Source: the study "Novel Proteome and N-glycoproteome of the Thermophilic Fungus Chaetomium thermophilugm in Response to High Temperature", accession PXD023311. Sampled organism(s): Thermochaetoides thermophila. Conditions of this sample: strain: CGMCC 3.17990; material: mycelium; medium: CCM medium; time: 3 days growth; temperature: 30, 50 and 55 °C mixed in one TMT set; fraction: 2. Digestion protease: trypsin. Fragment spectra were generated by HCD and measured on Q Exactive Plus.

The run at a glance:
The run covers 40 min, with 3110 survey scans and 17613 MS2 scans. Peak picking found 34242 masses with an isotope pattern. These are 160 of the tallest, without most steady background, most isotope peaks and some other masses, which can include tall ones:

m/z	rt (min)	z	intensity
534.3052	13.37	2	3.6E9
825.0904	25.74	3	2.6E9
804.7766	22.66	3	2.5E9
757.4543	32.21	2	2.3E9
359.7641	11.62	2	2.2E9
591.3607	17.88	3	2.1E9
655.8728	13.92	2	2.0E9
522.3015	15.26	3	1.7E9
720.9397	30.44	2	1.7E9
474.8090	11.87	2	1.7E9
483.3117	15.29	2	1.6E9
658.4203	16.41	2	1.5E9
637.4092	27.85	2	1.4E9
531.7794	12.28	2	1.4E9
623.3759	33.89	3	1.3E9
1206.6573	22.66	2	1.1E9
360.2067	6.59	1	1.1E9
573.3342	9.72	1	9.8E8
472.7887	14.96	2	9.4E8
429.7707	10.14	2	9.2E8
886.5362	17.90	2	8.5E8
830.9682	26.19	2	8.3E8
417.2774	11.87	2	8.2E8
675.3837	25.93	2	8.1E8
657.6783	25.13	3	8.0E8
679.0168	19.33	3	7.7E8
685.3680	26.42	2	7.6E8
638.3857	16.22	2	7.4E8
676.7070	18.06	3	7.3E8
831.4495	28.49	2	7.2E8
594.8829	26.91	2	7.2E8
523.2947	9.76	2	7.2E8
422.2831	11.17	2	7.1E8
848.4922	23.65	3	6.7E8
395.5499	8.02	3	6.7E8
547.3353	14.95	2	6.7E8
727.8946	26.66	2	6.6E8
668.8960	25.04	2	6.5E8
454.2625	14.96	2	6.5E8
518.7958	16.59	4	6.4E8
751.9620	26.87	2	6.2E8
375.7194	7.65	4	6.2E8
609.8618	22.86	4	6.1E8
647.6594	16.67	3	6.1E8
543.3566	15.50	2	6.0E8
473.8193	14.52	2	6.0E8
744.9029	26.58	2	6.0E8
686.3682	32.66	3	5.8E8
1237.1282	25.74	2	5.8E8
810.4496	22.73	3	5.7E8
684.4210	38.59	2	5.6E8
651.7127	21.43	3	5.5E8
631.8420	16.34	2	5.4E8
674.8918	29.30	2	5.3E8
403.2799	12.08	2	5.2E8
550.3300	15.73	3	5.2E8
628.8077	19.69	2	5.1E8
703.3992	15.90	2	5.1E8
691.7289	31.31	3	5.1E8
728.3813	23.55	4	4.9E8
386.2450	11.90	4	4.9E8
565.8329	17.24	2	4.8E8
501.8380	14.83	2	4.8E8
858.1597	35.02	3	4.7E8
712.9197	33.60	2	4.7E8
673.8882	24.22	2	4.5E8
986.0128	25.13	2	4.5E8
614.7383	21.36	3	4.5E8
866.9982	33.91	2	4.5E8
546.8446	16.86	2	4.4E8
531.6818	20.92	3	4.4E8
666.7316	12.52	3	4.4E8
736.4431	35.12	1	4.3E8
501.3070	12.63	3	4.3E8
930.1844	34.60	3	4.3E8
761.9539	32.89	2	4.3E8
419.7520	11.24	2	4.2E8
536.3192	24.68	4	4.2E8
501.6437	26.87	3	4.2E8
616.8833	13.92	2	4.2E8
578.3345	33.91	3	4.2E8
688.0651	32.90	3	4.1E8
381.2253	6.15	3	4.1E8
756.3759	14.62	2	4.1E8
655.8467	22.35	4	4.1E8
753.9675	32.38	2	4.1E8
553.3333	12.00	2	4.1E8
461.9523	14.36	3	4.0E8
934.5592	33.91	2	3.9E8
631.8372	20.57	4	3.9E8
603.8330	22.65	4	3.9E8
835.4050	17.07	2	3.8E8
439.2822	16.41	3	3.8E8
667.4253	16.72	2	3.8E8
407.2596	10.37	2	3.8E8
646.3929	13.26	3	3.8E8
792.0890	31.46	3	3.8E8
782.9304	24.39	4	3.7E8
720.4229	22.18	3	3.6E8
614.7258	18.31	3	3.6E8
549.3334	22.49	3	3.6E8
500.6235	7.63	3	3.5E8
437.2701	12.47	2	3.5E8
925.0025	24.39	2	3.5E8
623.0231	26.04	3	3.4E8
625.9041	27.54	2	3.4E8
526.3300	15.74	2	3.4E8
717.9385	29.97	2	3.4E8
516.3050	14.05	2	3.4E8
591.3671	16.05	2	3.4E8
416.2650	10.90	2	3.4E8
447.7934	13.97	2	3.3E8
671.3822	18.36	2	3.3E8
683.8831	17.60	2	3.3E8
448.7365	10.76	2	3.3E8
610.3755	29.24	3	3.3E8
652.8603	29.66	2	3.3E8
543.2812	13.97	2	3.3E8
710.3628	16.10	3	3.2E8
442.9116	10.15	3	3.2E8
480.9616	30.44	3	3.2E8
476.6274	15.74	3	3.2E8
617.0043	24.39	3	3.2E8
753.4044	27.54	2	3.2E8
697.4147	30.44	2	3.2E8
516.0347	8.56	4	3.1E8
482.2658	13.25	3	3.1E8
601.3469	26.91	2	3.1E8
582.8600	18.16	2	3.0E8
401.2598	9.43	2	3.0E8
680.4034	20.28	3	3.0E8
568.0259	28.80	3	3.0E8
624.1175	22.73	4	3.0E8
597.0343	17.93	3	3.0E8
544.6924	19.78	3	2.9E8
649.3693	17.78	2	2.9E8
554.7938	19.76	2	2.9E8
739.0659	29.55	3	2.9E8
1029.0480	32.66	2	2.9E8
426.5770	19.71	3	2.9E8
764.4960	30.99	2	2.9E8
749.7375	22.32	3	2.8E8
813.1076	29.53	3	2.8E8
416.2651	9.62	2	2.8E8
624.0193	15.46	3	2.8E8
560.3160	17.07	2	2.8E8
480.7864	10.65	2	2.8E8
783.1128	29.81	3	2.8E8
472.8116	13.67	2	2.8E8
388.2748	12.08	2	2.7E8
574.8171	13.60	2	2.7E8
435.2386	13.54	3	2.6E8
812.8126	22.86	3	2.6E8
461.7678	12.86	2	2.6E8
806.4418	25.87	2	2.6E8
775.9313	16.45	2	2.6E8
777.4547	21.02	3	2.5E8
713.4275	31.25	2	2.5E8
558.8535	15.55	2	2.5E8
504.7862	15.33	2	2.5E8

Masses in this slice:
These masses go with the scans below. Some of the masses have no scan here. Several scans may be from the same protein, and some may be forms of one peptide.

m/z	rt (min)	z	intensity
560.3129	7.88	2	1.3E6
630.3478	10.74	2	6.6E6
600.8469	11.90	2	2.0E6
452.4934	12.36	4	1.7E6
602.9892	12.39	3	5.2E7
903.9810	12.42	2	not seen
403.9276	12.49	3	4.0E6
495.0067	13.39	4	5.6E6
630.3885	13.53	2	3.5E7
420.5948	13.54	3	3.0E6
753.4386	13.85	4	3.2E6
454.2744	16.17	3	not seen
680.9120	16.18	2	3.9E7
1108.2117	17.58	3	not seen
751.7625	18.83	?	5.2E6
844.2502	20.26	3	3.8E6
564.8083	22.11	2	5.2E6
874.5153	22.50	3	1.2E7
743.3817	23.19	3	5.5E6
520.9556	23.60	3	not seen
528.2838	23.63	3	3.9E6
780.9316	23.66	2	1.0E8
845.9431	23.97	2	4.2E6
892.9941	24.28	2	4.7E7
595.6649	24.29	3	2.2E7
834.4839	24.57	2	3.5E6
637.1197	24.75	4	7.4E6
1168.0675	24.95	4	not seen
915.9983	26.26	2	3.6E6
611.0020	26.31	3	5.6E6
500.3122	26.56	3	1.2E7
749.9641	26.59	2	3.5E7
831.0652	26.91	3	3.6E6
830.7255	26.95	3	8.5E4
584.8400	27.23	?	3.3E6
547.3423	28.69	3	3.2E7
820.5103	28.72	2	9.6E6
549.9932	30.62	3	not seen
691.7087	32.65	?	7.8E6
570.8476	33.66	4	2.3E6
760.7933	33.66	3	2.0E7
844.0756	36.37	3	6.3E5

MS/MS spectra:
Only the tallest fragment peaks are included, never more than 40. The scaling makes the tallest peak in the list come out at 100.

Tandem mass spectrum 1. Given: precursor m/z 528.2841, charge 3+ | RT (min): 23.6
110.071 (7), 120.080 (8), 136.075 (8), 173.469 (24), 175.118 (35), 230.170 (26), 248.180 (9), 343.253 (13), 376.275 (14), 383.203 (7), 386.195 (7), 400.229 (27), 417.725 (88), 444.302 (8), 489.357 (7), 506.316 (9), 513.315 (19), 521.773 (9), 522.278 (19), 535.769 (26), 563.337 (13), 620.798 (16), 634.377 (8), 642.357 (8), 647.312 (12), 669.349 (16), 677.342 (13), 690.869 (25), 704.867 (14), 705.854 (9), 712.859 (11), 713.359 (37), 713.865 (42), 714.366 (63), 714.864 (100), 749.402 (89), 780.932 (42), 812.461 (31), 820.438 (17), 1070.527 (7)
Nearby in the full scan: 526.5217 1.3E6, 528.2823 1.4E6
Assignment: none found

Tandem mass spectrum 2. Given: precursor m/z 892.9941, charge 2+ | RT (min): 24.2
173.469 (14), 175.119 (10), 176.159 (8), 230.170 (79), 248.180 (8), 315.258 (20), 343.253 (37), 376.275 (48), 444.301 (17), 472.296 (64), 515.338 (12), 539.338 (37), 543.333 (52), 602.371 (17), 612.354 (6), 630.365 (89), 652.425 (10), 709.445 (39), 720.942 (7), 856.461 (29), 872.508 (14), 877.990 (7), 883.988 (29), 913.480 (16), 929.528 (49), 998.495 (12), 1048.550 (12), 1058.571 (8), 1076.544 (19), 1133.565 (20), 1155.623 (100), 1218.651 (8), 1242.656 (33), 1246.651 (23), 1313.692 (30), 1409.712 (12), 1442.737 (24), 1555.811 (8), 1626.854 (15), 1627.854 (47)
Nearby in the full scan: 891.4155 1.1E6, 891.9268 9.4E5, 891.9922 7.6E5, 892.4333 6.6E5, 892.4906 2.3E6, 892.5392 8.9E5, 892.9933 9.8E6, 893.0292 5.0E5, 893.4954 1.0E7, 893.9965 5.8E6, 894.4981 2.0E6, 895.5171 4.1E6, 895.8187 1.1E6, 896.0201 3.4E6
Assignment: [+229.1629]-LEASPEGYGLYK[+229.1629] [99%]
Matched peaks: 230.170: cleaved tag; 315.258: a1; 343.253: b1; 376.275: y1; 444.301: a2; 472.296: b2; 515.338: a3; 539.338: y2; 543.333: b3; 602.371: a4; 612.354: b4-H2O; 630.365: b4; 652.425: y3; 709.445: y4; 856.461: b6; 872.508: y5; 883.988: prec-H2O 2+; 913.480: b7; 929.528: y6; 1048.550: a8; 1058.571: y7; 1076.544: b8; 1133.565: b9; 1155.623: y8; 1218.651: a10; 1242.656: y9; 1246.651: b10; 1313.692: y10; 1409.712: b11; 1442.737: y11

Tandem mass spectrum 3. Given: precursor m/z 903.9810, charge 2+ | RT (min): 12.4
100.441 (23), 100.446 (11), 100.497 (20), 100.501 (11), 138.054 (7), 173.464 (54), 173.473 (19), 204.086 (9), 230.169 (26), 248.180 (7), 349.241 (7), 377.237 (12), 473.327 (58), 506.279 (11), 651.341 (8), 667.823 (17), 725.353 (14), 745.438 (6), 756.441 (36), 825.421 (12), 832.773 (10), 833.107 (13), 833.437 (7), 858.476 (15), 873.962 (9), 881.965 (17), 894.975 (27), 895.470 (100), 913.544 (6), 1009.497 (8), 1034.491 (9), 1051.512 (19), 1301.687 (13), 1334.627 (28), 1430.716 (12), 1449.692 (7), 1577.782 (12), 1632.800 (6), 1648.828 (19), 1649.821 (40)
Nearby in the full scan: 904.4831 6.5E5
Assignment: [+229.1629]-FEC[+57.0215]TQRPGEPK[+229.1629] [90%]
Matched peaks: 230.169: cleaved tag; 349.241: a1; 377.237: b1; 473.327: y2; 506.279: b2; 651.341: y9 2+; 667.823: b9 2+; 756.441: y5; 894.975: prec-H2O 2+; 895.470: prec-NH3 2+; 1034.491: b6-NH3; 1051.512: b6; 1301.687: y9; 1334.627: b9; 1430.716: y10

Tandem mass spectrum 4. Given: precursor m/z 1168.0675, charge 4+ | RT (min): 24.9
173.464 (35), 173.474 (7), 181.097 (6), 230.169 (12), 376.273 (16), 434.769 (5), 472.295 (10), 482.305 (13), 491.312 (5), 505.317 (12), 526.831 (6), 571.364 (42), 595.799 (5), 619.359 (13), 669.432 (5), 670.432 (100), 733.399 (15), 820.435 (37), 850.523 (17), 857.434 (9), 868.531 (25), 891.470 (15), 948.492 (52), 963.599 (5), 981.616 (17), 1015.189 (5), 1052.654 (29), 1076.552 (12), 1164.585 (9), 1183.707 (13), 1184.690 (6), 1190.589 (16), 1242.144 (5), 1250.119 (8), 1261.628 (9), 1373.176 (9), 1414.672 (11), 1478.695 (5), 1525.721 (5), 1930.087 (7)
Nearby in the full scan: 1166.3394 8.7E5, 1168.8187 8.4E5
Assignment: [+229.1629]-EIVVPTLAMGDDNEEEEADTK[+229.1629]AESSTSTANQGASNNEK[+229.1629] [99%]
Matched peaks: 230.169: cleaved tag; 376.273: y1; 472.295: b2; 505.317: y2; 571.364: b3; 595.799: y9 2+; 619.359: y3; 670.432: b4; 733.399: y4; 820.435: y5; 850.523: b6-H2O; 868.531: b6; 891.470: y6; 948.492: y7; 963.599: b7-H2O; 981.616: b7; 1052.654: b8; 1076.552: y8; 1190.589: y9; 1261.628: y10; 1373.176: b21 2+; 1478.695: y24 2+

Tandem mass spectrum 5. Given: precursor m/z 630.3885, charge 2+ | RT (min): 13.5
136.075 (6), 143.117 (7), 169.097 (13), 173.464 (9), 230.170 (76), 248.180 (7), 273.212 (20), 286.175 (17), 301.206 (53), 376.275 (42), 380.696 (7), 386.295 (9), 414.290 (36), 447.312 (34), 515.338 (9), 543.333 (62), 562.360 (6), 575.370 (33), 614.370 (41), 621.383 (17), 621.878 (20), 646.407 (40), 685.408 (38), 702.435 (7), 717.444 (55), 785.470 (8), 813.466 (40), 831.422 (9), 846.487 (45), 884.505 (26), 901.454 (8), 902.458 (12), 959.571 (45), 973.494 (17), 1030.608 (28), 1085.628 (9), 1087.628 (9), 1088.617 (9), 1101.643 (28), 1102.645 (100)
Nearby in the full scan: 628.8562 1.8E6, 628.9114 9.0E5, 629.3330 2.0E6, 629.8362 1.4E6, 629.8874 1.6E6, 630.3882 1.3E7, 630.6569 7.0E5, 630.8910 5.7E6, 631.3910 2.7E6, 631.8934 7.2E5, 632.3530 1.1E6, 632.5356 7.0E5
Assignment: [+229.1629]-ALEAAQAK[+229.1629] [99%]
Matched peaks: 230.170: cleaved tag; 273.212: a1; 301.206: b1; 376.275: y1; 386.295: a2; 414.290: b2; 447.312: y2; 515.338: a3; 543.333: b3; 575.370: y3; 614.370: b4; 621.383: prec-H2O 2+; 621.878: prec-NH3 2+; 646.407: y4; 685.408: b5; 717.444: y5; 785.470: a6; 813.466: b6; 846.487: y6; 884.505: b7; 959.571: y7

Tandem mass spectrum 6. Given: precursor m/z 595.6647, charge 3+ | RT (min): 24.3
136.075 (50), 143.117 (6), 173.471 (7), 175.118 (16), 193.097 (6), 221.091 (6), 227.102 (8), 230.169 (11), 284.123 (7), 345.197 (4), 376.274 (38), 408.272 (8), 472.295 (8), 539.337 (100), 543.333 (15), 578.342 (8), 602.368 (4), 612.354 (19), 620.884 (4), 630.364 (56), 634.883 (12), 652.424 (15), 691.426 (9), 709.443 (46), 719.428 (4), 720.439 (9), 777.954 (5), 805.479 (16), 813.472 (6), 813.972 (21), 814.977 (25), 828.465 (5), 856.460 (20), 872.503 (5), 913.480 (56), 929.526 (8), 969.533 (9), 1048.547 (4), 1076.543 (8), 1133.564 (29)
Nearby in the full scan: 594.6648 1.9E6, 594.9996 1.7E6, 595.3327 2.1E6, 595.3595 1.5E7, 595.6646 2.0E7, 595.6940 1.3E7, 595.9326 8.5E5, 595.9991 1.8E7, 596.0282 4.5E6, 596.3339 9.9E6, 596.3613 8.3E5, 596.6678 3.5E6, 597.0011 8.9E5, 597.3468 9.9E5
Same neutral mass as scan 2, in a different charge state and at about the same time. Recurring here: scan 2's b8, b9, y1, y2, y3, y4, y5 and y6.
Assignment: [+229.1629]-LEASPEGYGLYK[+229.1629] [99%]
Matched peaks: 136.075: imm Y; 193.097: GY-CO internal; 221.091: GY internal; 227.102: PE internal; 230.169: cleaved tag; 284.123: PEG internal; 376.274: y1; 472.295: b2; 539.337: y2; 543.333: b3; 602.368: a4; 612.354: b4-H2O; 630.364: b4; 652.424: y3; 709.443: y4; 828.465: a6; 856.460: b6; 872.503: y5; 913.480: b7; 929.526: y6; 1048.547: a8; 1076.543: b8; 1133.564: b9

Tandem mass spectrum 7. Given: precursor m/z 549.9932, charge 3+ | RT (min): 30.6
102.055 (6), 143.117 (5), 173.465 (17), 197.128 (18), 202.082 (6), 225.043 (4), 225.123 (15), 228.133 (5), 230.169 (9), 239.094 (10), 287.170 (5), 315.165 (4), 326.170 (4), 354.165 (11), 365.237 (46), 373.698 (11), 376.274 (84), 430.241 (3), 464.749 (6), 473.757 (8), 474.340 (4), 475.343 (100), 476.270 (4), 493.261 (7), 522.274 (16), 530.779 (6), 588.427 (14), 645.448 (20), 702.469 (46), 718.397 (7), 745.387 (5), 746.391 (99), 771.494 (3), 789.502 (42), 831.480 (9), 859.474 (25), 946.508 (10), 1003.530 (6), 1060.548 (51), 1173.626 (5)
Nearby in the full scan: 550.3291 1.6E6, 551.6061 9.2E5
Assignment: [+229.1629]-Q[-17.0265]LEYLSGGLVK[+229.1629] [70%]
Matched peaks: 102.055: imm E; 202.082: SGG internal; 228.133: GGL internal; 230.169: cleaved tag; 315.165: LSGG internal; 376.274: y1; 475.343: y2; 588.427: y3; 645.448: y4; 702.469: y5; 718.397: a4; 746.391: b4; 771.494: y6-H2O; 789.502: y6; 831.480: a5; 859.474: b5; 946.508: b6; 1003.530: b7; 1060.548: b8; 1173.626: b9

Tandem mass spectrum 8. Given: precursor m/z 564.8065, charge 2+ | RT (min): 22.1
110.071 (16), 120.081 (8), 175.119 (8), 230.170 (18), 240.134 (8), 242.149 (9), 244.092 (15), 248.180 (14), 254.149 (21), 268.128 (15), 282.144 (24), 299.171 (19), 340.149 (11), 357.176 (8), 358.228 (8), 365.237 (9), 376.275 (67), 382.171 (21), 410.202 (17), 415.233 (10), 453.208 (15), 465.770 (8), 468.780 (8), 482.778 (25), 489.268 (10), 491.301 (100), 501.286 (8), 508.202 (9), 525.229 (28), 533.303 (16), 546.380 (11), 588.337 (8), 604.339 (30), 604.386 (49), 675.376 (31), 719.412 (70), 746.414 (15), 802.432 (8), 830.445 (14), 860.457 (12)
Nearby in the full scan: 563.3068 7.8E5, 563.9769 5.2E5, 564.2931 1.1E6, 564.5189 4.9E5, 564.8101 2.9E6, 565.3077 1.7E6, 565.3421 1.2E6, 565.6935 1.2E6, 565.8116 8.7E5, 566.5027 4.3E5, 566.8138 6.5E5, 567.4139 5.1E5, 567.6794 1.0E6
Assignment: no reliable match

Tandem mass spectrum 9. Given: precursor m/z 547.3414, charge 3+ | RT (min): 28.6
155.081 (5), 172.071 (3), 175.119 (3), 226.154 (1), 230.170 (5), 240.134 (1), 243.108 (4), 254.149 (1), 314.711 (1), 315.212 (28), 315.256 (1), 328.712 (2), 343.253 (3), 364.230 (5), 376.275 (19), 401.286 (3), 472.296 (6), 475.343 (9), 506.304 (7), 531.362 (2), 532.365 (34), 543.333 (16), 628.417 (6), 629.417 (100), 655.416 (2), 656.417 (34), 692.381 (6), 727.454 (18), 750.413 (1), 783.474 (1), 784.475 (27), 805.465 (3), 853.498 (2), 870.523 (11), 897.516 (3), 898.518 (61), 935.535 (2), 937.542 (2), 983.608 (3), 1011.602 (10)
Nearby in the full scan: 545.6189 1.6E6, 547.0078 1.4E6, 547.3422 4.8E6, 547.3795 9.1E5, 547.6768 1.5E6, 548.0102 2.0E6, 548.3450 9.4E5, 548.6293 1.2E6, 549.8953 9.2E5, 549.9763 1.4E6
Assignment: [+229.1629]-LEALAGNLPGVK[+229.1629] [99%]
Matched peaks: 155.081: PG internal; 172.071: GN internal; 230.170: cleaved tag; 243.108: AGN internal; 254.149: PGV internal; 315.212: y4 2+; 315.256: a1; 343.253: b1; 376.275: y1; 472.296: b2; 475.343: y2; 532.365: y3; 543.333: b3; 628.417: a4; 629.417: y4; 656.417: b4; 727.454: b5; 784.475: b6; 870.523: a7; 898.518: b7; 983.608: a8; 1011.602: b8

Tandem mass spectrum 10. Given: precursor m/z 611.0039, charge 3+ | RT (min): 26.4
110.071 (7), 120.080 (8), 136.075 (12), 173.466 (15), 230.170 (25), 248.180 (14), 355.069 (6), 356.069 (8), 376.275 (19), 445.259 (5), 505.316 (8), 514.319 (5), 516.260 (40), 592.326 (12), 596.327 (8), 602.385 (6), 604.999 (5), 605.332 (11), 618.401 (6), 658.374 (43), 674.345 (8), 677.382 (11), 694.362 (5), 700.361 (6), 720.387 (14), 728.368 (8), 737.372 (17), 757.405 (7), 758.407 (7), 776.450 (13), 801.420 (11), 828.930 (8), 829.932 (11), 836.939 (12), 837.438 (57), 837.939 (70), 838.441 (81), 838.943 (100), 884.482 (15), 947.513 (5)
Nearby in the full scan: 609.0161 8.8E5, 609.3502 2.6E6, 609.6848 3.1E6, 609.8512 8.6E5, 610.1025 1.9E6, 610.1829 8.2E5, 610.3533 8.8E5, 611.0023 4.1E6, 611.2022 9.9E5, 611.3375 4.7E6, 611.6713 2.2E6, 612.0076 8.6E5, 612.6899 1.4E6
Assignment: [+229.1629]-GTGFQLNPIEIEQR [90%]
Matched peaks: 120.080: imm F; 230.170: cleaved tag; 445.259: b3; 592.326: b4; 604.999: prec-H2O 3+; 605.332: prec-H2O 3+ iso1; 674.345: y5; 720.387: b5; 884.482: y7; 947.513: b7

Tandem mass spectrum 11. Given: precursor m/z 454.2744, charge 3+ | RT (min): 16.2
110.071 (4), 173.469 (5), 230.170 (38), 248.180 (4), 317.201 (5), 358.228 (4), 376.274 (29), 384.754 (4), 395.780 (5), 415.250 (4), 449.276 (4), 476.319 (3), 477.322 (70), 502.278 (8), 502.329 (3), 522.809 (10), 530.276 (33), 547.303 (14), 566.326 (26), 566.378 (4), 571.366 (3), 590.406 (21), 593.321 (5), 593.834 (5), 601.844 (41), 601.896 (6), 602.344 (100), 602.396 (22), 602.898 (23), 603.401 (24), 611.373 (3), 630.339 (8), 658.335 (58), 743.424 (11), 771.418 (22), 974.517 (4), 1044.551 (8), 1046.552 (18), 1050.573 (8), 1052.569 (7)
Assignment: [+229.1629]-QGDQLITK[+229.1629] [90%]
Matched peaks: 230.170: cleaved tag; 358.228: b1; 376.274: y1; 415.250: b2; 477.322: y2; 502.278: a3; 530.276: b3; 590.406: y3; 630.339: a4; 658.335: b4; 743.424: a5; 771.418: b5

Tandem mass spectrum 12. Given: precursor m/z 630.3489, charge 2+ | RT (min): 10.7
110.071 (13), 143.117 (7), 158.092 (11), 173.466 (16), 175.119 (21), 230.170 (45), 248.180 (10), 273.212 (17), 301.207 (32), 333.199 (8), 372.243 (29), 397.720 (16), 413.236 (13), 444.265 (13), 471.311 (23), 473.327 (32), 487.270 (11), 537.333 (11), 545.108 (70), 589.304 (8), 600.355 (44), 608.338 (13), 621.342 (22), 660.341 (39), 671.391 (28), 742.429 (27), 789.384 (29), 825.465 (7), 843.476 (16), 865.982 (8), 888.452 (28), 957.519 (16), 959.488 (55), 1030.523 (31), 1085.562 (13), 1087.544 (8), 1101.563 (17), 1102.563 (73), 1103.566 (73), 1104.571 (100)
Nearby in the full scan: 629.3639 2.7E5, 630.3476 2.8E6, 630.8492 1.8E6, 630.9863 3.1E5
Assignment: [+229.1629]-AAVEAATNAGR [99%]
Matched peaks: 158.092: y1-NH3; 175.119: y1; 230.170: cleaved tag; 273.212: a1; 301.207: b1; 372.243: b2; 471.311: b3; 589.304: y6; 600.355: b4; 621.342: prec-H2O 2+; 660.341: y7; 671.391: b5; 742.429: b6; 789.384: y8; 825.465: b7-H2O; 843.476: b7; 888.452: y9; 957.519: b8; 959.488: y10

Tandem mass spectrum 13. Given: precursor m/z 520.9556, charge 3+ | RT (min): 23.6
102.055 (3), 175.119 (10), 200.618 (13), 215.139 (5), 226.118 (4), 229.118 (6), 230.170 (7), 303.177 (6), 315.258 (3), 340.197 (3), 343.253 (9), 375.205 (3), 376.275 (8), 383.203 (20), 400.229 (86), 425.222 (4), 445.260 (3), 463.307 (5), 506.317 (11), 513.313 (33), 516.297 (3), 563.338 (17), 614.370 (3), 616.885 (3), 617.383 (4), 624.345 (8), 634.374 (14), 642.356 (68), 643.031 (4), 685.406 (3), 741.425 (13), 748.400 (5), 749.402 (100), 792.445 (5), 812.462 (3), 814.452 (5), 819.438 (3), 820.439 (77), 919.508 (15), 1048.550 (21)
Assignment: [+229.1629]-LYGADAVEIPGAR [99%]
Matched peaks: 102.055: imm E; 175.119: y1; 200.618: y4 2+; 226.118: PGA internal; 229.118: VE internal; 230.170: cleaved tag; 303.177: y3; 315.258: a1; 343.253: b1; 383.203: y4-NH3; 400.229: y4; 506.317: b2; 513.313: y5; 563.338: b3; 624.345: y6-H2O; 634.374: b4; 642.356: y6; 741.425: y7; 749.402: b5; 792.445: a6; 812.462: y8; 820.439: b6; 919.508: b7; 1048.550: b8

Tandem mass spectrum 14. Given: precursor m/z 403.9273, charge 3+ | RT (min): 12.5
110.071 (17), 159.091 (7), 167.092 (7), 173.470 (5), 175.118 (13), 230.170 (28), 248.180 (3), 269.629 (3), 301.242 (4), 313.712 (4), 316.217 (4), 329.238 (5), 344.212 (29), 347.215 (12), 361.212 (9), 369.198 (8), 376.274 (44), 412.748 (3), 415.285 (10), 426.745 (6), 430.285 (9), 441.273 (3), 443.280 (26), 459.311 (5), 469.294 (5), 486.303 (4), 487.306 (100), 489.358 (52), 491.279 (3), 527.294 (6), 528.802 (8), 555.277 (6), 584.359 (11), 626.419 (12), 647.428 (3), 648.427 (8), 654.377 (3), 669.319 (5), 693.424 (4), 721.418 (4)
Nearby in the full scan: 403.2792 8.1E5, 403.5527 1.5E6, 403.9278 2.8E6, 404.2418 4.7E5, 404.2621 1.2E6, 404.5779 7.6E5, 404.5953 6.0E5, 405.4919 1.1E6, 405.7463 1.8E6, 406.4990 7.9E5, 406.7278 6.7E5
Assignment: [+229.1629]-VTGPHLK[+229.1629] [99%]
Matched peaks: 110.071: imm H; 230.170: cleaved tag; 301.242: a1; 313.712: y3 2+; 329.238: b1; 361.212: b5 2+; 376.274: y1; 430.285: b2; 441.273: y6 2+; 459.311: a3; 469.294: b3-H2O; 487.306: b3; 489.358: y2; 584.359: b4; 626.419: y3; 693.424: a5; 721.418: b5

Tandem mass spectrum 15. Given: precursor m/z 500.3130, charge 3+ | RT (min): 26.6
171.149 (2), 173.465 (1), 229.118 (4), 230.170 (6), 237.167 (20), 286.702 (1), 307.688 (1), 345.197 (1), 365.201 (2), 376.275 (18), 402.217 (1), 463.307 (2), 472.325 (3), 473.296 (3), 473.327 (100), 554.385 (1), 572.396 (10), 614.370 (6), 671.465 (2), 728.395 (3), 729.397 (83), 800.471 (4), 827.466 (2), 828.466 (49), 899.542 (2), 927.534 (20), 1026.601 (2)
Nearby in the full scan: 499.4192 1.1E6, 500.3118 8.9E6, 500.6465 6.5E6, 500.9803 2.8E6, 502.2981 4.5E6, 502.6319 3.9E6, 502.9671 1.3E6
Assignment: [+229.1629]-N[+0.9840]GVLDVVVPK[+229.1629] [99%]
Matched peaks: 229.118: LD internal; 230.170: cleaved tag; 237.167: y2 2+; 286.702: y3 2+; 345.197: b1; 376.275: y1; 402.217: b2; 473.296: a3; 473.327: y2; 554.385: y3-H2O; 572.396: y3; 614.370: b4; 671.465: y4; 729.397: b5; 800.471: a6; 828.466: b6; 899.542: a7; 927.534: b7; 1026.601: b8

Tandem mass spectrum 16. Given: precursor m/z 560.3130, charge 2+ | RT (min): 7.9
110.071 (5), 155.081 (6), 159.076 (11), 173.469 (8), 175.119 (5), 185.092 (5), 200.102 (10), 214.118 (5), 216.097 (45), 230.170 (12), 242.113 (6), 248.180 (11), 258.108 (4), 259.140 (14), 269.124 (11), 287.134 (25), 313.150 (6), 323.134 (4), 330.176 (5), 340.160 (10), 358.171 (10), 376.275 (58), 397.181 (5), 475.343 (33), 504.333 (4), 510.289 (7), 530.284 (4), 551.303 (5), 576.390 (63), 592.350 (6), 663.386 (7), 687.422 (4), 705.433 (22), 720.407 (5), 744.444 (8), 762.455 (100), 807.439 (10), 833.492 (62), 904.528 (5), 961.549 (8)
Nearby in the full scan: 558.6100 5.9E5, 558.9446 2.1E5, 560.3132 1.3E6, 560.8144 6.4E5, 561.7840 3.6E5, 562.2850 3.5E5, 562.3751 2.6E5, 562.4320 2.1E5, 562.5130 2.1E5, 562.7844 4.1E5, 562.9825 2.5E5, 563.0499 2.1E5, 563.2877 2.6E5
Assignment: SAGAAGETVK[+229.1629] [99%]
Matched peaks: 159.076: b2; 200.102: AGA internal; 216.097: b3; 230.170: cleaved tag; 258.108: AGE internal; 259.140: a4; 269.124: b4-H2O; 287.134: b4; 330.176: a5; 340.160: b5-H2O; 358.171: b5; 376.275: y1; 397.181: b6-H2O; 475.343: y2; 551.303: prec-H2O 2+; 576.390: y3; 687.422: y4-H2O; 705.433: y4; 744.444: y5-H2O; 762.455: y5; 833.492: y6; 904.528: y7; 961.549: y8

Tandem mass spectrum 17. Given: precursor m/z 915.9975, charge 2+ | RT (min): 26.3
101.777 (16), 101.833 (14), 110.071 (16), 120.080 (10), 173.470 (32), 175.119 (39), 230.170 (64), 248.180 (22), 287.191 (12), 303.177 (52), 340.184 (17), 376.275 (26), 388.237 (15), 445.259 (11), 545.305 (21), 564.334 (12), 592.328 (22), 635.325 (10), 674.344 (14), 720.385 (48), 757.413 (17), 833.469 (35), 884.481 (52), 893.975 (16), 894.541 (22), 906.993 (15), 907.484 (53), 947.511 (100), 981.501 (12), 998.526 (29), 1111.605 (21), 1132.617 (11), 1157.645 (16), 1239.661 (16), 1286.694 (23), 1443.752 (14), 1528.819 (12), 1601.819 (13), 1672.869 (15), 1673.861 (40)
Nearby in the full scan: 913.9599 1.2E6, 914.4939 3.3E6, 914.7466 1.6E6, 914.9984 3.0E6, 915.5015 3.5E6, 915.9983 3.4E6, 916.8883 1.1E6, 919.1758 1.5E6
Same neutral mass as scan 10, in a different charge state and at about the same time. Shared peaks include that scan's b3, b4, b5, b7, y5 and y7.
Assignment: [+229.1629]-GTGFQLNPIEIEQR [99%]
Matched peaks: 120.080: imm F; 175.119: y1; 230.170: cleaved tag; 287.191: b1; 303.177: y2; 340.184: PIE internal; 388.237: b2; 445.259: b3; 545.305: y4; 564.334: a4; 592.328: b4; 674.344: y5; 720.385: b5; 833.469: b6; 884.481: y7; 906.993: prec-H2O 2+; 907.484: prec-NH3 2+; 947.511: b7; 981.501: y8-NH3; 998.526: y8; 1111.605: y9; 1157.645: b9; 1239.661: y10; 1286.694: b10; 1443.752: y12; 1528.819: b12

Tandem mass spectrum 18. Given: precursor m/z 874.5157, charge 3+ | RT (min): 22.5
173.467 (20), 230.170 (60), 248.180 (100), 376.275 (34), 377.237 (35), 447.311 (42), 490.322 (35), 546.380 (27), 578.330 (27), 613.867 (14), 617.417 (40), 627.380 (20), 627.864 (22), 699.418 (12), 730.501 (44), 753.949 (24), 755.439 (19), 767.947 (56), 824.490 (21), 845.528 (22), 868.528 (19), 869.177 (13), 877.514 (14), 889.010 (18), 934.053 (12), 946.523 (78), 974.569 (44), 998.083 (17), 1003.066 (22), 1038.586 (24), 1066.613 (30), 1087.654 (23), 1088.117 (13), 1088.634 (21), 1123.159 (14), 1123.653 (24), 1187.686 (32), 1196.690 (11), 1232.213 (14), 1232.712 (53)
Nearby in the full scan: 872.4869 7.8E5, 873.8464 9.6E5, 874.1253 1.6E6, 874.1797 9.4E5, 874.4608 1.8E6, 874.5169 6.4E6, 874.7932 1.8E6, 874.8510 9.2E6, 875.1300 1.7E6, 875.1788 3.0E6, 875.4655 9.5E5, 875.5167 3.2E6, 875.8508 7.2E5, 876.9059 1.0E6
Assignment: unidentified

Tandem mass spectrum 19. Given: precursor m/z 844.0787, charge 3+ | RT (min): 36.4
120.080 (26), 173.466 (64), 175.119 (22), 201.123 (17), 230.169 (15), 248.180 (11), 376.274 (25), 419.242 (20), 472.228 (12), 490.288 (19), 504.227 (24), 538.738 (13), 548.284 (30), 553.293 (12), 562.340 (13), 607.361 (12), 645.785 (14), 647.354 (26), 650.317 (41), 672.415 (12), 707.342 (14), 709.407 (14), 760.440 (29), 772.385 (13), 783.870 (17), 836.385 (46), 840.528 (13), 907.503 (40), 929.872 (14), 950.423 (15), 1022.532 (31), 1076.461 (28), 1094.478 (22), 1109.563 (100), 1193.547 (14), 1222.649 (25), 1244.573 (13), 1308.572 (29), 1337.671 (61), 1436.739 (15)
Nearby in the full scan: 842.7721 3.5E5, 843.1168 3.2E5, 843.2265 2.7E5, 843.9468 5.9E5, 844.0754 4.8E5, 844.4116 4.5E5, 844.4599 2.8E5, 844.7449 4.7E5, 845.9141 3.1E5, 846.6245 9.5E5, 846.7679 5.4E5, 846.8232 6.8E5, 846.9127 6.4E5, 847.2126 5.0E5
Assignment: [+229.1629]-M[+15.9949]LC[+57.0215]GENGSVDISDFLVEMIR [99%]
Matched peaks: 120.080: imm F; 175.119: y1; 201.123: IS internal; 230.169: cleaved tag; 419.242: y3; 490.288: b2; 548.284: y4; 647.354: y5; 650.317: b3; 707.342: b4; 760.440: y6; 772.385: b5-CH4SO; 836.385: b5; 907.503: y7; 950.423: b6; 1022.532: y8; 1076.461: b8-H2O; 1094.478: b8; 1109.563: y9; 1193.547: b9; 1222.649: y10; 1244.573: b10-CH4SO; 1308.572: b10; 1337.671: y11; 1436.739: y12

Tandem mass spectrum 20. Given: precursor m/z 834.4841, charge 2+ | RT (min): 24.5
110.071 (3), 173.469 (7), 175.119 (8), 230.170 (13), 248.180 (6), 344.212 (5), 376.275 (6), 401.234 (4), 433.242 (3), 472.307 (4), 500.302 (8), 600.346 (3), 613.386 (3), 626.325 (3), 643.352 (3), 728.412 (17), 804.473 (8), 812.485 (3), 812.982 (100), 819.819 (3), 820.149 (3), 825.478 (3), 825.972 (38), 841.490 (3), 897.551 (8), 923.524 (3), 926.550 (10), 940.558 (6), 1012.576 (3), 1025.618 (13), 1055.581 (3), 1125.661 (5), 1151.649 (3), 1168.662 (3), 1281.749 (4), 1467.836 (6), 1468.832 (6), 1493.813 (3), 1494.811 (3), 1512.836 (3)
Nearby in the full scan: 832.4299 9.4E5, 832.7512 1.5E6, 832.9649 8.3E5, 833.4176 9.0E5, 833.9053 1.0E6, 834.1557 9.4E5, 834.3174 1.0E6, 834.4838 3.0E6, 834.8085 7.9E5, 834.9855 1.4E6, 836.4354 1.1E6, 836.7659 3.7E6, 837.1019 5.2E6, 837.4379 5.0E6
Assignment: unassigned

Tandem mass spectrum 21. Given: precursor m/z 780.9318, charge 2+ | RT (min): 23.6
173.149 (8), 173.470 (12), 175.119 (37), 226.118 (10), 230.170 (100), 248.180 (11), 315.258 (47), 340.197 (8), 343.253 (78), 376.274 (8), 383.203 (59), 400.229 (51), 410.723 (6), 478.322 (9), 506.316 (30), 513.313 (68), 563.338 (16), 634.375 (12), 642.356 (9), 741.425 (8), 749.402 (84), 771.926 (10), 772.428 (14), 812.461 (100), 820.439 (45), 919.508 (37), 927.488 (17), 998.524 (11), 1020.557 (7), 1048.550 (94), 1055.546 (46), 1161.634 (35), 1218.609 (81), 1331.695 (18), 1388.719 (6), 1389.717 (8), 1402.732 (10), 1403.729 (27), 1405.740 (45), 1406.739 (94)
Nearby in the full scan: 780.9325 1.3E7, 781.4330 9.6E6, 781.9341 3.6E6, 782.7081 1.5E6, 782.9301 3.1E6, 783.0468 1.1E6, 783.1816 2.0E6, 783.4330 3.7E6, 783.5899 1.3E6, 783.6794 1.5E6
Same neutral mass as scan 13, in a different charge state and at about the same time. The peaks in common include that scan's b7, b8, y1, y4, y5, y6, y7 and y8.
Assignment: [+229.1629]-LYGADAVEIPGAR [99%]
Matched peaks: 175.119: y1; 226.118: PGA internal; 230.170: cleaved tag; 315.258: a1; 343.253: b1; 383.203: y4-NH3; 400.229: y4; 478.322: a2; 506.316: b2; 513.313: y5; 563.338: b3; 634.375: b4; 642.356: y6; 741.425: y7; 749.402: b5; 771.926: prec-H2O 2+; 772.428: prec-H2O 2+ iso1; 812.461: y8; 820.439: b6; 919.508: b7; 927.488: y9; 998.524: y10; 1020.557: a8; 1048.550: b8; 1055.546: y11; 1161.634: b9; 1218.609: y12

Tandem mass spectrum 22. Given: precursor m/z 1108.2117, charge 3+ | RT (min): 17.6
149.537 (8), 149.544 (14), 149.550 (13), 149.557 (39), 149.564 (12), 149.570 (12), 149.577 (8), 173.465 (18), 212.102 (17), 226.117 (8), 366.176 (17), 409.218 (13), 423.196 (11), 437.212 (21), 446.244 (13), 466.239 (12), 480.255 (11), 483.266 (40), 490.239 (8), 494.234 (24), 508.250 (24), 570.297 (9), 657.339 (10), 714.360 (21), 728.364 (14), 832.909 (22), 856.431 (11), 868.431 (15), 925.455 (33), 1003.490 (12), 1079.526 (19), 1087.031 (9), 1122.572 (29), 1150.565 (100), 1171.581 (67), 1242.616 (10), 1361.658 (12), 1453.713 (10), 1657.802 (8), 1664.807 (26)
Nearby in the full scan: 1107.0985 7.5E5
Assignment: [+229.1629]-TDGPGGPGGPGAPGGPGAAPGGPNAPAFQGTSPPGGR picked at isotope +1 [90%]
Matched peaks: 212.102: PN internal; 226.117: PGA internal; 366.176: PGGPG internal; 423.196: PGGPN internal; 437.212: PGGPGA internal; 446.244: b2; 466.239: y5-NH3; 483.266: y5; 494.234: PGGPNA internal; 570.297: y6; 657.339: b5; 714.360: b6; 728.364: y8; 832.909: y18 2+; 856.431: y9; 868.431: b8; 925.455: b9; 1003.490: y10; 1079.526: b11; 1122.572: a12; 1150.565: b12; 1171.581: y12; 1242.616: y13; 1361.658: b15; 1453.713: y15; 1657.802: b19; 1664.807: y18

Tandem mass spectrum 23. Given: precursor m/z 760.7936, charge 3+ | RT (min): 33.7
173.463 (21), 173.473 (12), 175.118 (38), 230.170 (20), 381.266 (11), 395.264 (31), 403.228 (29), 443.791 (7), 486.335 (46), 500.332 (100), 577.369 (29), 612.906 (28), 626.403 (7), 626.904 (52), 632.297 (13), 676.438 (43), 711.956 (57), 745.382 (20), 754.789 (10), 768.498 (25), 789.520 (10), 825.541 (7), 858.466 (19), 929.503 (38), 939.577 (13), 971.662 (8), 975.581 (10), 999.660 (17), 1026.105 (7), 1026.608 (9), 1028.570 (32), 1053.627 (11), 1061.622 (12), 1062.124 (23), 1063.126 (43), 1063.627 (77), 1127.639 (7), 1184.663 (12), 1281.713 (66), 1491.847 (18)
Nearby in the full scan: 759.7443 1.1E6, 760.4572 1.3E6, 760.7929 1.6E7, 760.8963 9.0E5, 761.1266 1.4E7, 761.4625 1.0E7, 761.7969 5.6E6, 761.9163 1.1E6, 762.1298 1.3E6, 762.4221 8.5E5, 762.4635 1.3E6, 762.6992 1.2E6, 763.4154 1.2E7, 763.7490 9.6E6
Assignment: [+229.1629]-TTK[+229.1629]PLPGVVALLNDLDR [99%]
Matched peaks: 175.118: y1; 230.170: cleaved tag; 395.264: b3 2+; 403.228: y3; 443.791: b4 2+; 500.332: b5 2+; 577.369: b7 2+; 626.904: b8 2+; 632.297: y5; 676.438: b9 2+; 711.956: b10 2+; 745.382: y6; 754.789: prec-H2O 3+; 768.498: b11 2+; 789.520: b3; 858.466: y7; 929.503: y8; 939.577: b14 2+; 971.662: a5; 975.581: y16 2+; 999.660: b5; 1028.570: y9; 1053.627: b16 2+; 1127.639: y10; 1184.663: y11; 1281.713: y12; 1491.847: y14

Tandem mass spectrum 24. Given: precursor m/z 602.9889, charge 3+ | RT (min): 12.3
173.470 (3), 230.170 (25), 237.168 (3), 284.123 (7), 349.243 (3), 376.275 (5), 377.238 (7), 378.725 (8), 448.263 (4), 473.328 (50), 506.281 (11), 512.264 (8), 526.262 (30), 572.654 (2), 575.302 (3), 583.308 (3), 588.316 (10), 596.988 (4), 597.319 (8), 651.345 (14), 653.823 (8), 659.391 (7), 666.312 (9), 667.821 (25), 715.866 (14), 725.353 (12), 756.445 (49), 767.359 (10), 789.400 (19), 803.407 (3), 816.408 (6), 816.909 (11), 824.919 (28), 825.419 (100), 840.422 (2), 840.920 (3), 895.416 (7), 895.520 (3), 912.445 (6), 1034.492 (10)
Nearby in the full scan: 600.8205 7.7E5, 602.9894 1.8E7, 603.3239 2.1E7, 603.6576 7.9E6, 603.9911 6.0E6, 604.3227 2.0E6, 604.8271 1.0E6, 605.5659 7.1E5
Same neutral mass as scan 3, in a different charge state and at about the same time. Recurring here: that scan's b1, b2, b9 2+, y2, y5 and y9 2+.
Assignment: [+229.1629]-FEC[+57.0215]TQRPGEPK[+229.1629] [99%]
Matched peaks: 230.170: cleaved tag; 237.168: y2 2+; 284.123: PGE internal; 349.243: a1; 376.275: y1; 377.238: b1; 378.725: y5 2+; 448.263: y6-NH3 2+; 473.328: y2; 506.281: b2; 526.262: b6 2+; 596.988: prec-H2O 3+; 597.319: prec-NH3 3+; 651.345: y9 2+; 659.391: y4; 666.312: b3; 667.821: b9 2+; 715.866: y10 2+; 756.445: y5; 767.359: b4; 895.416: b5; 895.520: y6-NH3; 1034.492: b6-NH3

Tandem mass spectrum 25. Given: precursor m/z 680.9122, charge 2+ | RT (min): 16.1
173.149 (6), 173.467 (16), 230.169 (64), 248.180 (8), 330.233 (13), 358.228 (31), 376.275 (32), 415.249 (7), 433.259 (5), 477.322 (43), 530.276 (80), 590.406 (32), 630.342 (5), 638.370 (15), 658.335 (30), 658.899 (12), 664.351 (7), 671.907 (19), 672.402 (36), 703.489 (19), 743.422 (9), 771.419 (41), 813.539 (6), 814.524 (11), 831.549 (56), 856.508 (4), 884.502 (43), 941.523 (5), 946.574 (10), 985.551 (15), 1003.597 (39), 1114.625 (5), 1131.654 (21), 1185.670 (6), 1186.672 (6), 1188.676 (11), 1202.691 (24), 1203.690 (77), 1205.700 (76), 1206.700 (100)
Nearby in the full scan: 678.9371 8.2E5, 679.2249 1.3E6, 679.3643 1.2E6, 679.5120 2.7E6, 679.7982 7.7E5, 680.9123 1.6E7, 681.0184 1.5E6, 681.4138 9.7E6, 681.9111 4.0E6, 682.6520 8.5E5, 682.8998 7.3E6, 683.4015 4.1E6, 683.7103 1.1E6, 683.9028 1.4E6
The same neutral mass as scan 11, in a different charge state and at about the same time. The peaks in common include that scan's b1, b2, b3, b4, b5, y1, y2 and y3.
Assignment: [+229.1629]-QGDQLITK[+229.1629] [99%]
Matched peaks: 230.169: cleaved tag; 330.233: a1; 358.228: b1; 376.275: y1; 415.249: b2; 477.322: y2; 530.276: b3; 590.406: y3; 630.342: a4; 658.335: b4; 671.907: prec-H2O 2+; 672.402: prec-NH3 2+; 703.489: y4; 743.422: a5; 771.419: b5; 813.539: y5-H2O; 814.524: y5-NH3; 831.549: y5; 856.508: a6; 884.502: b6; 946.574: y6; 985.551: b7; 1003.597: y7

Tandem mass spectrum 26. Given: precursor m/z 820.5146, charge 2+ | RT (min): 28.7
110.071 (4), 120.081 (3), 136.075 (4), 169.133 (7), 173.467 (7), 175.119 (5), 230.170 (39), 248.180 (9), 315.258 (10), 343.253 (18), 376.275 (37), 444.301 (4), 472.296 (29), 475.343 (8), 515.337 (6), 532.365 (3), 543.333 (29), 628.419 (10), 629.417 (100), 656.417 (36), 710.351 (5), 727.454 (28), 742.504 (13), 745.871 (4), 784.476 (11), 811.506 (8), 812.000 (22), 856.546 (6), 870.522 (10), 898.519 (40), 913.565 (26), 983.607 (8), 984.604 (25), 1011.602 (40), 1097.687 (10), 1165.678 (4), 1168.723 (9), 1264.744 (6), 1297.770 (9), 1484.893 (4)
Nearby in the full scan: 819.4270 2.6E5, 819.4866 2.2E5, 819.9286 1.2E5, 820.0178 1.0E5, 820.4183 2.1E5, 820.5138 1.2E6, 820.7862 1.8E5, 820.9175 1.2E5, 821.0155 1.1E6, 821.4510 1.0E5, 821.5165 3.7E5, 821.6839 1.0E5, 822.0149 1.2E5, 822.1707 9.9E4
Same neutral mass as scan 9, in a different charge state and at about the same time. Recurring here: that scan's b5, b6, b7, b8, y1, y2, y3 and y4.
Assignment: [+229.1629]-LEALAGNLPGVK[+229.1629] [90%]
Matched peaks: 230.170: cleaved tag; 315.258: a1; 343.253: b1; 376.275: y1; 444.301: a2; 472.296: b2; 475.343: y2; 515.337: a3; 532.365: y3; 543.333: b3; 628.419: a4; 629.417: y4; 656.417: b4; 727.454: b5; 742.504: y5; 784.476: b6; 811.506: prec-H2O 2+; 812.000: prec-NH3 2+; 856.546: y6; 870.522: a7; 898.519: b7; 913.565: y7; 983.607: a8; 984.604: y8; 1011.602: b8; 1097.687: y9; 1165.678: b10; 1168.723: y10; 1264.744: b11; 1297.770: y11

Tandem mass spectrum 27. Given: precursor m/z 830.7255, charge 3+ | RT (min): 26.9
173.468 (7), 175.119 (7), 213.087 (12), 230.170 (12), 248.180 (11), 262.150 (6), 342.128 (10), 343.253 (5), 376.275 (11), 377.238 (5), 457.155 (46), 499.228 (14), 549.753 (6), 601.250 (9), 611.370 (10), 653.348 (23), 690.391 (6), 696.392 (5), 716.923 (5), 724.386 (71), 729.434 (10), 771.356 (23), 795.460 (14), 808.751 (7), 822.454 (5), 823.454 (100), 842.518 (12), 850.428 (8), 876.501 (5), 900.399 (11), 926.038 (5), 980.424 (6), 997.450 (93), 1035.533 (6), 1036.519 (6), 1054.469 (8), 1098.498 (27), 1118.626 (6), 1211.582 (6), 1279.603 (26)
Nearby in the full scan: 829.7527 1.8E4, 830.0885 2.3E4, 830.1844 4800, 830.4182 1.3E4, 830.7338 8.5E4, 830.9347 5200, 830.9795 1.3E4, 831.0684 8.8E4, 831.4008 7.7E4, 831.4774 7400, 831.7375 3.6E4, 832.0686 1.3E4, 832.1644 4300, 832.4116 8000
Assignment: [+229.1629]-FFEAVPDEDITPEGIC[+57.0215]HER [90%]
Matched peaks: 175.119: y1; 213.087: PD internal; 230.170: cleaved tag; 342.128: PDE internal; 377.238: b1; 457.155: PDED internal; 499.228: y8 2+; 549.753: y9 2+; 601.250: y4; 653.348: b3; 696.392: a4; 724.386: b4; 771.356: y6; 795.460: a5; 823.454: b5; 900.399: y7; 980.424: y8-NH3; 997.450: y8; 1035.533: b7; 1098.498: y9; 1211.582: y10; 1279.603: b9

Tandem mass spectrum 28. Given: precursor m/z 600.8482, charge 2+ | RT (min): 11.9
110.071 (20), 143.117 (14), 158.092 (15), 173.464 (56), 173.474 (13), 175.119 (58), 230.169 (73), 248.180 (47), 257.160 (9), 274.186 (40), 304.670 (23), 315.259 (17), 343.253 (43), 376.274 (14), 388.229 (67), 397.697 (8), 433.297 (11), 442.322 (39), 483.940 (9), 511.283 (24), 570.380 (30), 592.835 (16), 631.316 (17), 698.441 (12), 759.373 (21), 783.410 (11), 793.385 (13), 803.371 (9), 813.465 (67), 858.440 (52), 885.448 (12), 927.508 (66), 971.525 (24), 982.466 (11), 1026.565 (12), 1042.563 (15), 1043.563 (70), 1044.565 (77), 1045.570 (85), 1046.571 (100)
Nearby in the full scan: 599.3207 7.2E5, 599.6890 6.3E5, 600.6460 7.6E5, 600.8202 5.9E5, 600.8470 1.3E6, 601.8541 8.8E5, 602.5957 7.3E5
Assignment: [+229.1629]-LVQQN[+0.9840]NVR [95%]
Matched peaks: 158.092: y1-NH3; 175.119: y1; 230.169: cleaved tag; 257.160: y2-NH3; 274.186: y2; 315.259: a1; 343.253: b1; 388.229: y3; 442.322: b2; 570.380: b3; 631.316: y5; 698.441: b4; 759.373: y6; 813.465: b5; 858.440: y7; 927.508: b6

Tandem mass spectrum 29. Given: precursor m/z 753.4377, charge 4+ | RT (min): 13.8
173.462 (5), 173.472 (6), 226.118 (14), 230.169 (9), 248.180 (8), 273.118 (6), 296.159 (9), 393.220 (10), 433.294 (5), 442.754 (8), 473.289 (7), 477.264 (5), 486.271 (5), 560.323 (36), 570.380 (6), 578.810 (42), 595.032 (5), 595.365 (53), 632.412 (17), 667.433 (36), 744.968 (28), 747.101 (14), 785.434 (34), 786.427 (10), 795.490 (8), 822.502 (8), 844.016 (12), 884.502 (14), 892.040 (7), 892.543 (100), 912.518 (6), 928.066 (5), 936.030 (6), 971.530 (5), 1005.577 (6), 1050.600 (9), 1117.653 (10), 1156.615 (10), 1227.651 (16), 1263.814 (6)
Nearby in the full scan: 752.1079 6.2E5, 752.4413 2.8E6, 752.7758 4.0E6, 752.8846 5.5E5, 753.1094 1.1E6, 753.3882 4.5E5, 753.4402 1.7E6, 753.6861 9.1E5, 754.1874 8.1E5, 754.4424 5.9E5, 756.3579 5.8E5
Assignment: [+229.1629]-ATASPQVSNAAPPTPQPAAK[+229.1629]PPPK[+229.1629] [99%]
Matched peaks: 226.118: PQ internal; 230.169: cleaved tag; 273.118: SNA internal; 296.159: PPT internal; 473.289: b3; 560.323: b4; 570.380: y3; 595.365: y13 3+; 632.412: y8 2+; 667.433: y4; 744.968: y10 2+; 785.434: b6; 795.490: y11 2+; 822.502: PQPAAK[+229.1629] internal; 844.016: y12 2+; 884.502: b7; 892.543: y13 2+; 928.066: y14 2+; 971.530: b8; 1156.615: b10; 1227.651: b11; 1263.814: y8

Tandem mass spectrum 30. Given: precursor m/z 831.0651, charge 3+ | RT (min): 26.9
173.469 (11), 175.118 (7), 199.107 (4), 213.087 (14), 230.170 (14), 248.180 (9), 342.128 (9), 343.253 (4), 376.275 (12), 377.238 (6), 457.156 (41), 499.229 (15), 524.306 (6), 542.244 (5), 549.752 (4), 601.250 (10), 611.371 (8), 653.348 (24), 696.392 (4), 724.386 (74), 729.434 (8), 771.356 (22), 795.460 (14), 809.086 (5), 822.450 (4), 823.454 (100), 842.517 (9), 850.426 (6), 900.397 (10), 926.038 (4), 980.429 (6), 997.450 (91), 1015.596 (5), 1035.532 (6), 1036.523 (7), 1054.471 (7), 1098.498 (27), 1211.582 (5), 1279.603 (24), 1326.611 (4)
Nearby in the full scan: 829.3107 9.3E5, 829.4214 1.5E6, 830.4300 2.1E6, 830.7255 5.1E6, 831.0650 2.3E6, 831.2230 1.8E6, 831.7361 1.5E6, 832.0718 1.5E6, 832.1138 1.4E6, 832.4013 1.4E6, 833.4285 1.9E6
Assignment: [+229.1629]-FFEAVPDEDITPEGIC[+57.0215]HER picked at isotope +1 [99%]
Matched peaks: 175.118: y1; 199.107: TP internal; 213.087: PD internal; 230.170: cleaved tag; 342.128: PDE internal; 377.238: b1; 457.156: PDED internal; 499.229: y8 2+; 524.306: b2; 549.752: y9 2+; 601.250: y4; 653.348: b3; 696.392: a4; 724.386: b4; 771.356: y6; 795.460: a5; 823.454: b5; 900.397: y7; 980.429: y8-NH3; 997.450: y8; 1035.532: b7; 1098.498: y9; 1211.582: y10; 1279.603: b9; 1326.611: y11

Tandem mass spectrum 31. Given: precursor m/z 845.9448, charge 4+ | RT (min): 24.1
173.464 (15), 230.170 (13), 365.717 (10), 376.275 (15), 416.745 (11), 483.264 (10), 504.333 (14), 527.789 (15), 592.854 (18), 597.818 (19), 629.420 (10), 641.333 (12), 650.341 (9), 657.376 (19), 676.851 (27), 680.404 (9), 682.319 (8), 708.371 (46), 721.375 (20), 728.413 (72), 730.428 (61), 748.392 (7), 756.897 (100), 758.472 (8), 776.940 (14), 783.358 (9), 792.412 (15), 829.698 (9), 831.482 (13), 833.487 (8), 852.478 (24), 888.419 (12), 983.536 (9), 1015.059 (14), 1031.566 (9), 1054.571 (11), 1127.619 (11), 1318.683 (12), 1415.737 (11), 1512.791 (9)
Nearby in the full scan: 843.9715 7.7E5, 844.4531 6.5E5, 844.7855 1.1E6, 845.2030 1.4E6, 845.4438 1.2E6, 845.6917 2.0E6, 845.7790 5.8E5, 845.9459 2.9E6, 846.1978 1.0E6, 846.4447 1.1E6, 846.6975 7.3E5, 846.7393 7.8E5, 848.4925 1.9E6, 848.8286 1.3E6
Assignment: [+229.1629]-TSPAAAPSAASASAAAAAAAAPPPFNETPEQK[+229.1629] picked at isotope +1 [90%]
Matched peaks: 230.170: cleaved tag; 365.717: y4 2+; 376.275: y1; 504.333: y2; 657.376: b5; 682.319: PPPFNE internal; 708.371: y10 2+; 728.413: b6; 730.428: y4; 756.897: y11 2+; 792.412: y12 2+; 831.482: y5; 983.536: b9; 1054.571: b10; 1318.683: y9; 1415.737: y10; 1512.791: b16

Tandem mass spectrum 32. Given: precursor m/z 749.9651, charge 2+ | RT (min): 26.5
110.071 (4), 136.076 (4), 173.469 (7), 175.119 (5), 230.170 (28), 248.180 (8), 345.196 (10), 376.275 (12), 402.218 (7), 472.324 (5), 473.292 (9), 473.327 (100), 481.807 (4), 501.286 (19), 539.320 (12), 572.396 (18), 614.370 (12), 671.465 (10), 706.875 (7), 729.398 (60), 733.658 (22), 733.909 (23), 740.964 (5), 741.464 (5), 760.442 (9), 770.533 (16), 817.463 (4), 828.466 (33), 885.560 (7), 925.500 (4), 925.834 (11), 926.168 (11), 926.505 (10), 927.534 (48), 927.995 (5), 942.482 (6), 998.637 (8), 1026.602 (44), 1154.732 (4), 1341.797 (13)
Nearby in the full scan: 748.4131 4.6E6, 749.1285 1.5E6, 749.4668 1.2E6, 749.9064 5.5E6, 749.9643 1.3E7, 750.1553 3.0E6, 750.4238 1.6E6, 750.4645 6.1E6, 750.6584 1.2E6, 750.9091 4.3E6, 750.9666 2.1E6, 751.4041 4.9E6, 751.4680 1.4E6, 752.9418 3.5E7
Same neutral mass as scan 15, at another charge and at about the same time. Recurring here: scan 15's b5, b6, b7, b8, y1, y2, y3 and y4.
Assignment: [+229.1629]-N[+0.9840]GVLDVVVPK[+229.1629] [99%]
Matched peaks: 230.170: cleaved tag; 345.196: b1; 376.275: y1; 402.218: b2; 473.292: a3; 473.327: y2; 501.286: b3; 572.396: y3; 614.370: b4; 671.465: y4; 729.398: b5; 740.964: prec-H2O 2+; 741.464: prec-H2O 2+ iso1; 770.533: y5; 828.466: b6; 885.560: y6; 927.534: b7; 998.637: y7; 1026.602: b8; 1154.732: y9

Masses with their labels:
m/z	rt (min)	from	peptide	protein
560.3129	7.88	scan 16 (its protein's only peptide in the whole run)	SAGAAGETVK[+229.1629]	ATP synthase subunit 5, mitochondrial (G0RY90) (rests on one peptide)
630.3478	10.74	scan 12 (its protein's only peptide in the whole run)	[+229.1629]-AAVEAATNAGR	General negative regulator of transcription subunit (G0S9K1) (rests on one peptide)
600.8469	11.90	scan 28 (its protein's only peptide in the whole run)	[+229.1629]-LVQQN[+0.9840]NVR	Uncharacterized protein (G0S6S5) (rests on one peptide)
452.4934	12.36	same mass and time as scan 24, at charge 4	[+229.1629]-FEC[+57.0215]TQRPGEPK[+229.1629]	Uncharacterized protein (G0SBX3)
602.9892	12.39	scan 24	[+229.1629]-FEC[+57.0215]TQRPGEPK[+229.1629]	Uncharacterized protein (G0SBX3)
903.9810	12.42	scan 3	[+229.1629]-FEC[+57.0215]TQRPGEPK[+229.1629]	Uncharacterized protein (G0SBX3)
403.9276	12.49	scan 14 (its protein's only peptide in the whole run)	[+229.1629]-VTGPHLK[+229.1629]	Tyrosine-protein phosphatase-like protein (G0S275) (rests on one peptide)
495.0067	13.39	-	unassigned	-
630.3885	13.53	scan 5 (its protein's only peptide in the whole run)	[+229.1629]-ALEAAQAK[+229.1629]	Cytochrome oxidase c assembly-domain-containing protein (G0S990) (rests on one peptide)
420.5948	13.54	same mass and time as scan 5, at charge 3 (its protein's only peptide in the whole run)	[+229.1629]-ALEAAQAK[+229.1629]	Cytochrome oxidase c assembly-domain-containing protein (G0S990) (rests on one peptide)
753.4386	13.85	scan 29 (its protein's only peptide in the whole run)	[+229.1629]-ATASPQVSNAAPPTPQPAAK[+229.1629]PPPK[+229.1629]	LisH domain-containing protein (G0S9V0) (rests on one peptide)
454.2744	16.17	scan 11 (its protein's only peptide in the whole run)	[+229.1629]-QGDQLITK[+229.1629]	26S proteasome regulatory subunit-like protein (G0S8Z7) (rests on one peptide)
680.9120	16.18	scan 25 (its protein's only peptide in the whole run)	[+229.1629]-QGDQLITK[+229.1629]	26S proteasome regulatory subunit-like protein (G0S8Z7) (rests on one peptide)
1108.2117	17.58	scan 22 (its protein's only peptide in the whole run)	[+229.1629]-TDGPGGPGGPGAPGGPGAAPGGPNAPAFQGTSPPGGR picked at isotope +1	LisH domain-containing protein (G0S9V0) (rests on one peptide)
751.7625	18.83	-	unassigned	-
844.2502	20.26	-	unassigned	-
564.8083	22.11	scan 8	unassigned	-
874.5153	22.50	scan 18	unassigned	-
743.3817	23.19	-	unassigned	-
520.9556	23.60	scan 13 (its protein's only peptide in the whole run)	[+229.1629]-LYGADAVEIPGAR	Dl-glycerol-3-phosphatase-like protein (G0SEW4) (rests on one peptide)
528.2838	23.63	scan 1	unassigned	-
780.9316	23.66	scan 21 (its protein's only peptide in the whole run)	[+229.1629]-LYGADAVEIPGAR	Dl-glycerol-3-phosphatase-like protein (G0SEW4) (rests on one peptide)
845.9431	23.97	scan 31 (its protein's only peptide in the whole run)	[+229.1629]-TSPAAAPSAASASAAAAAAAAPPPFNETPEQK[+229.1629] picked at isotope +1	Cytochrome oxidase c assembly-domain-containing protein (G0S990) (rests on one peptide)
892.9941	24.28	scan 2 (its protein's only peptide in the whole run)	[+229.1629]-LEASPEGYGLYK[+229.1629]	N-acetyltransferase-like protein (G0SC02) (rests on one peptide)
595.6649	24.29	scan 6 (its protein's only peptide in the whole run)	[+229.1629]-LEASPEGYGLYK[+229.1629]	N-acetyltransferase-like protein (G0SC02) (rests on one peptide)
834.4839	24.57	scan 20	unassigned	-
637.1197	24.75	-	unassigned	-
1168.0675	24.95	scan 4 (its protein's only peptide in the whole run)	[+229.1629]-EIVVPTLAMGDDNEEEEADTK[+229.1629]AESSTSTANQGASNNEK[+229.1629]	TUG ubiquitin-like domain-containing protein (G0SBN2) (rests on one peptide)
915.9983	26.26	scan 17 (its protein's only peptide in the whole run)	[+229.1629]-GTGFQLNPIEIEQR	Xylanolytic transcriptional activator regulatory domain-containing protein (G0S819) (rests on one peptide)
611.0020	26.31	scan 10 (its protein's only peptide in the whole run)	[+229.1629]-GTGFQLNPIEIEQR	Xylanolytic transcriptional activator regulatory domain-containing protein (G0S819) (rests on one peptide)
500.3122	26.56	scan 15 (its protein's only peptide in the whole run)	[+229.1629]-N[+0.9840]GVLDVVVPK[+229.1629]	Putative heat shock protein (G0SAF6) (rests on one peptide)
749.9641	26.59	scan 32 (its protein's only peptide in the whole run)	[+229.1629]-N[+0.9840]GVLDVVVPK[+229.1629]	Putative heat shock protein (G0SAF6) (rests on one peptide)
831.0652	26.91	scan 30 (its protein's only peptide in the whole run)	[+229.1629]-FFEAVPDEDITPEGIC[+57.0215]HER picked at isotope +1	Xylanolytic transcriptional activator regulatory domain-containing protein (G0S480) (rests on one peptide)
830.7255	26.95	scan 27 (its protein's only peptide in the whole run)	[+229.1629]-FFEAVPDEDITPEGIC[+57.0215]HER	Xylanolytic transcriptional activator regulatory domain-containing protein (G0S480) (rests on one peptide)
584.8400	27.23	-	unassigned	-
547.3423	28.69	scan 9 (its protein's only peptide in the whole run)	[+229.1629]-LEALAGNLPGVK[+229.1629]	Putative mitochondrial 40s ribosomal protein (G0S1T8) (rests on one peptide)
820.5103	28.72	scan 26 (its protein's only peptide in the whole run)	[+229.1629]-LEALAGNLPGVK[+229.1629]	Putative mitochondrial 40s ribosomal protein (G0S1T8) (rests on one peptide)
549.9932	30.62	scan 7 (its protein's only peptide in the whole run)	[+229.1629]-Q[-17.0265]LEYLSGGLVK[+229.1629] (uncertain)	Isopenicillin N synthase-like Fe(2+) 2OG dioxygenase domain-containing protein (G0S3K4), if the peptide is right (rests on one peptide)
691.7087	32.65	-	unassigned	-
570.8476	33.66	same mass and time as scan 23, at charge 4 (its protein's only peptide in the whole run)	[+229.1629]-TTK[+229.1629]PLPGVVALLNDLDR	Uncharacterized protein (G0S489) (rests on one peptide)
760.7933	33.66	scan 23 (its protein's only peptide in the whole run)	[+229.1629]-TTK[+229.1629]PLPGVVALLNDLDR	Uncharacterized protein (G0S489) (rests on one peptide)
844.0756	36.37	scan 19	[+229.1629]-M[+15.9949]LC[+57.0215]GENGSVDISDFLVEMIR	Uncharacterized protein (G0SBX3)

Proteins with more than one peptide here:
- Scans 3, 19 and 24: 2 peptides of Uncharacterized protein (CTHT_0055120, G0SBX3, Chaetomium thermophilum). These scans cover residues 231-250 and 255-265 of its 1077 residues.
- Scans 5 and 31: 2 peptides of Cytochrome oxidase c assembly-domain-containing protein (CTHT_0044980, G0S990, Chaetomium thermophilum). These scans cover residues 48-79 and 326-333 of its 360 residues.
- Scans 22 and 29: 2 peptides of LisH domain-containing protein (CTHT_0047260, G0S9V0, Chaetomium thermophilum). These scans cover residues 453-489 and 652-675 of its 849 residues.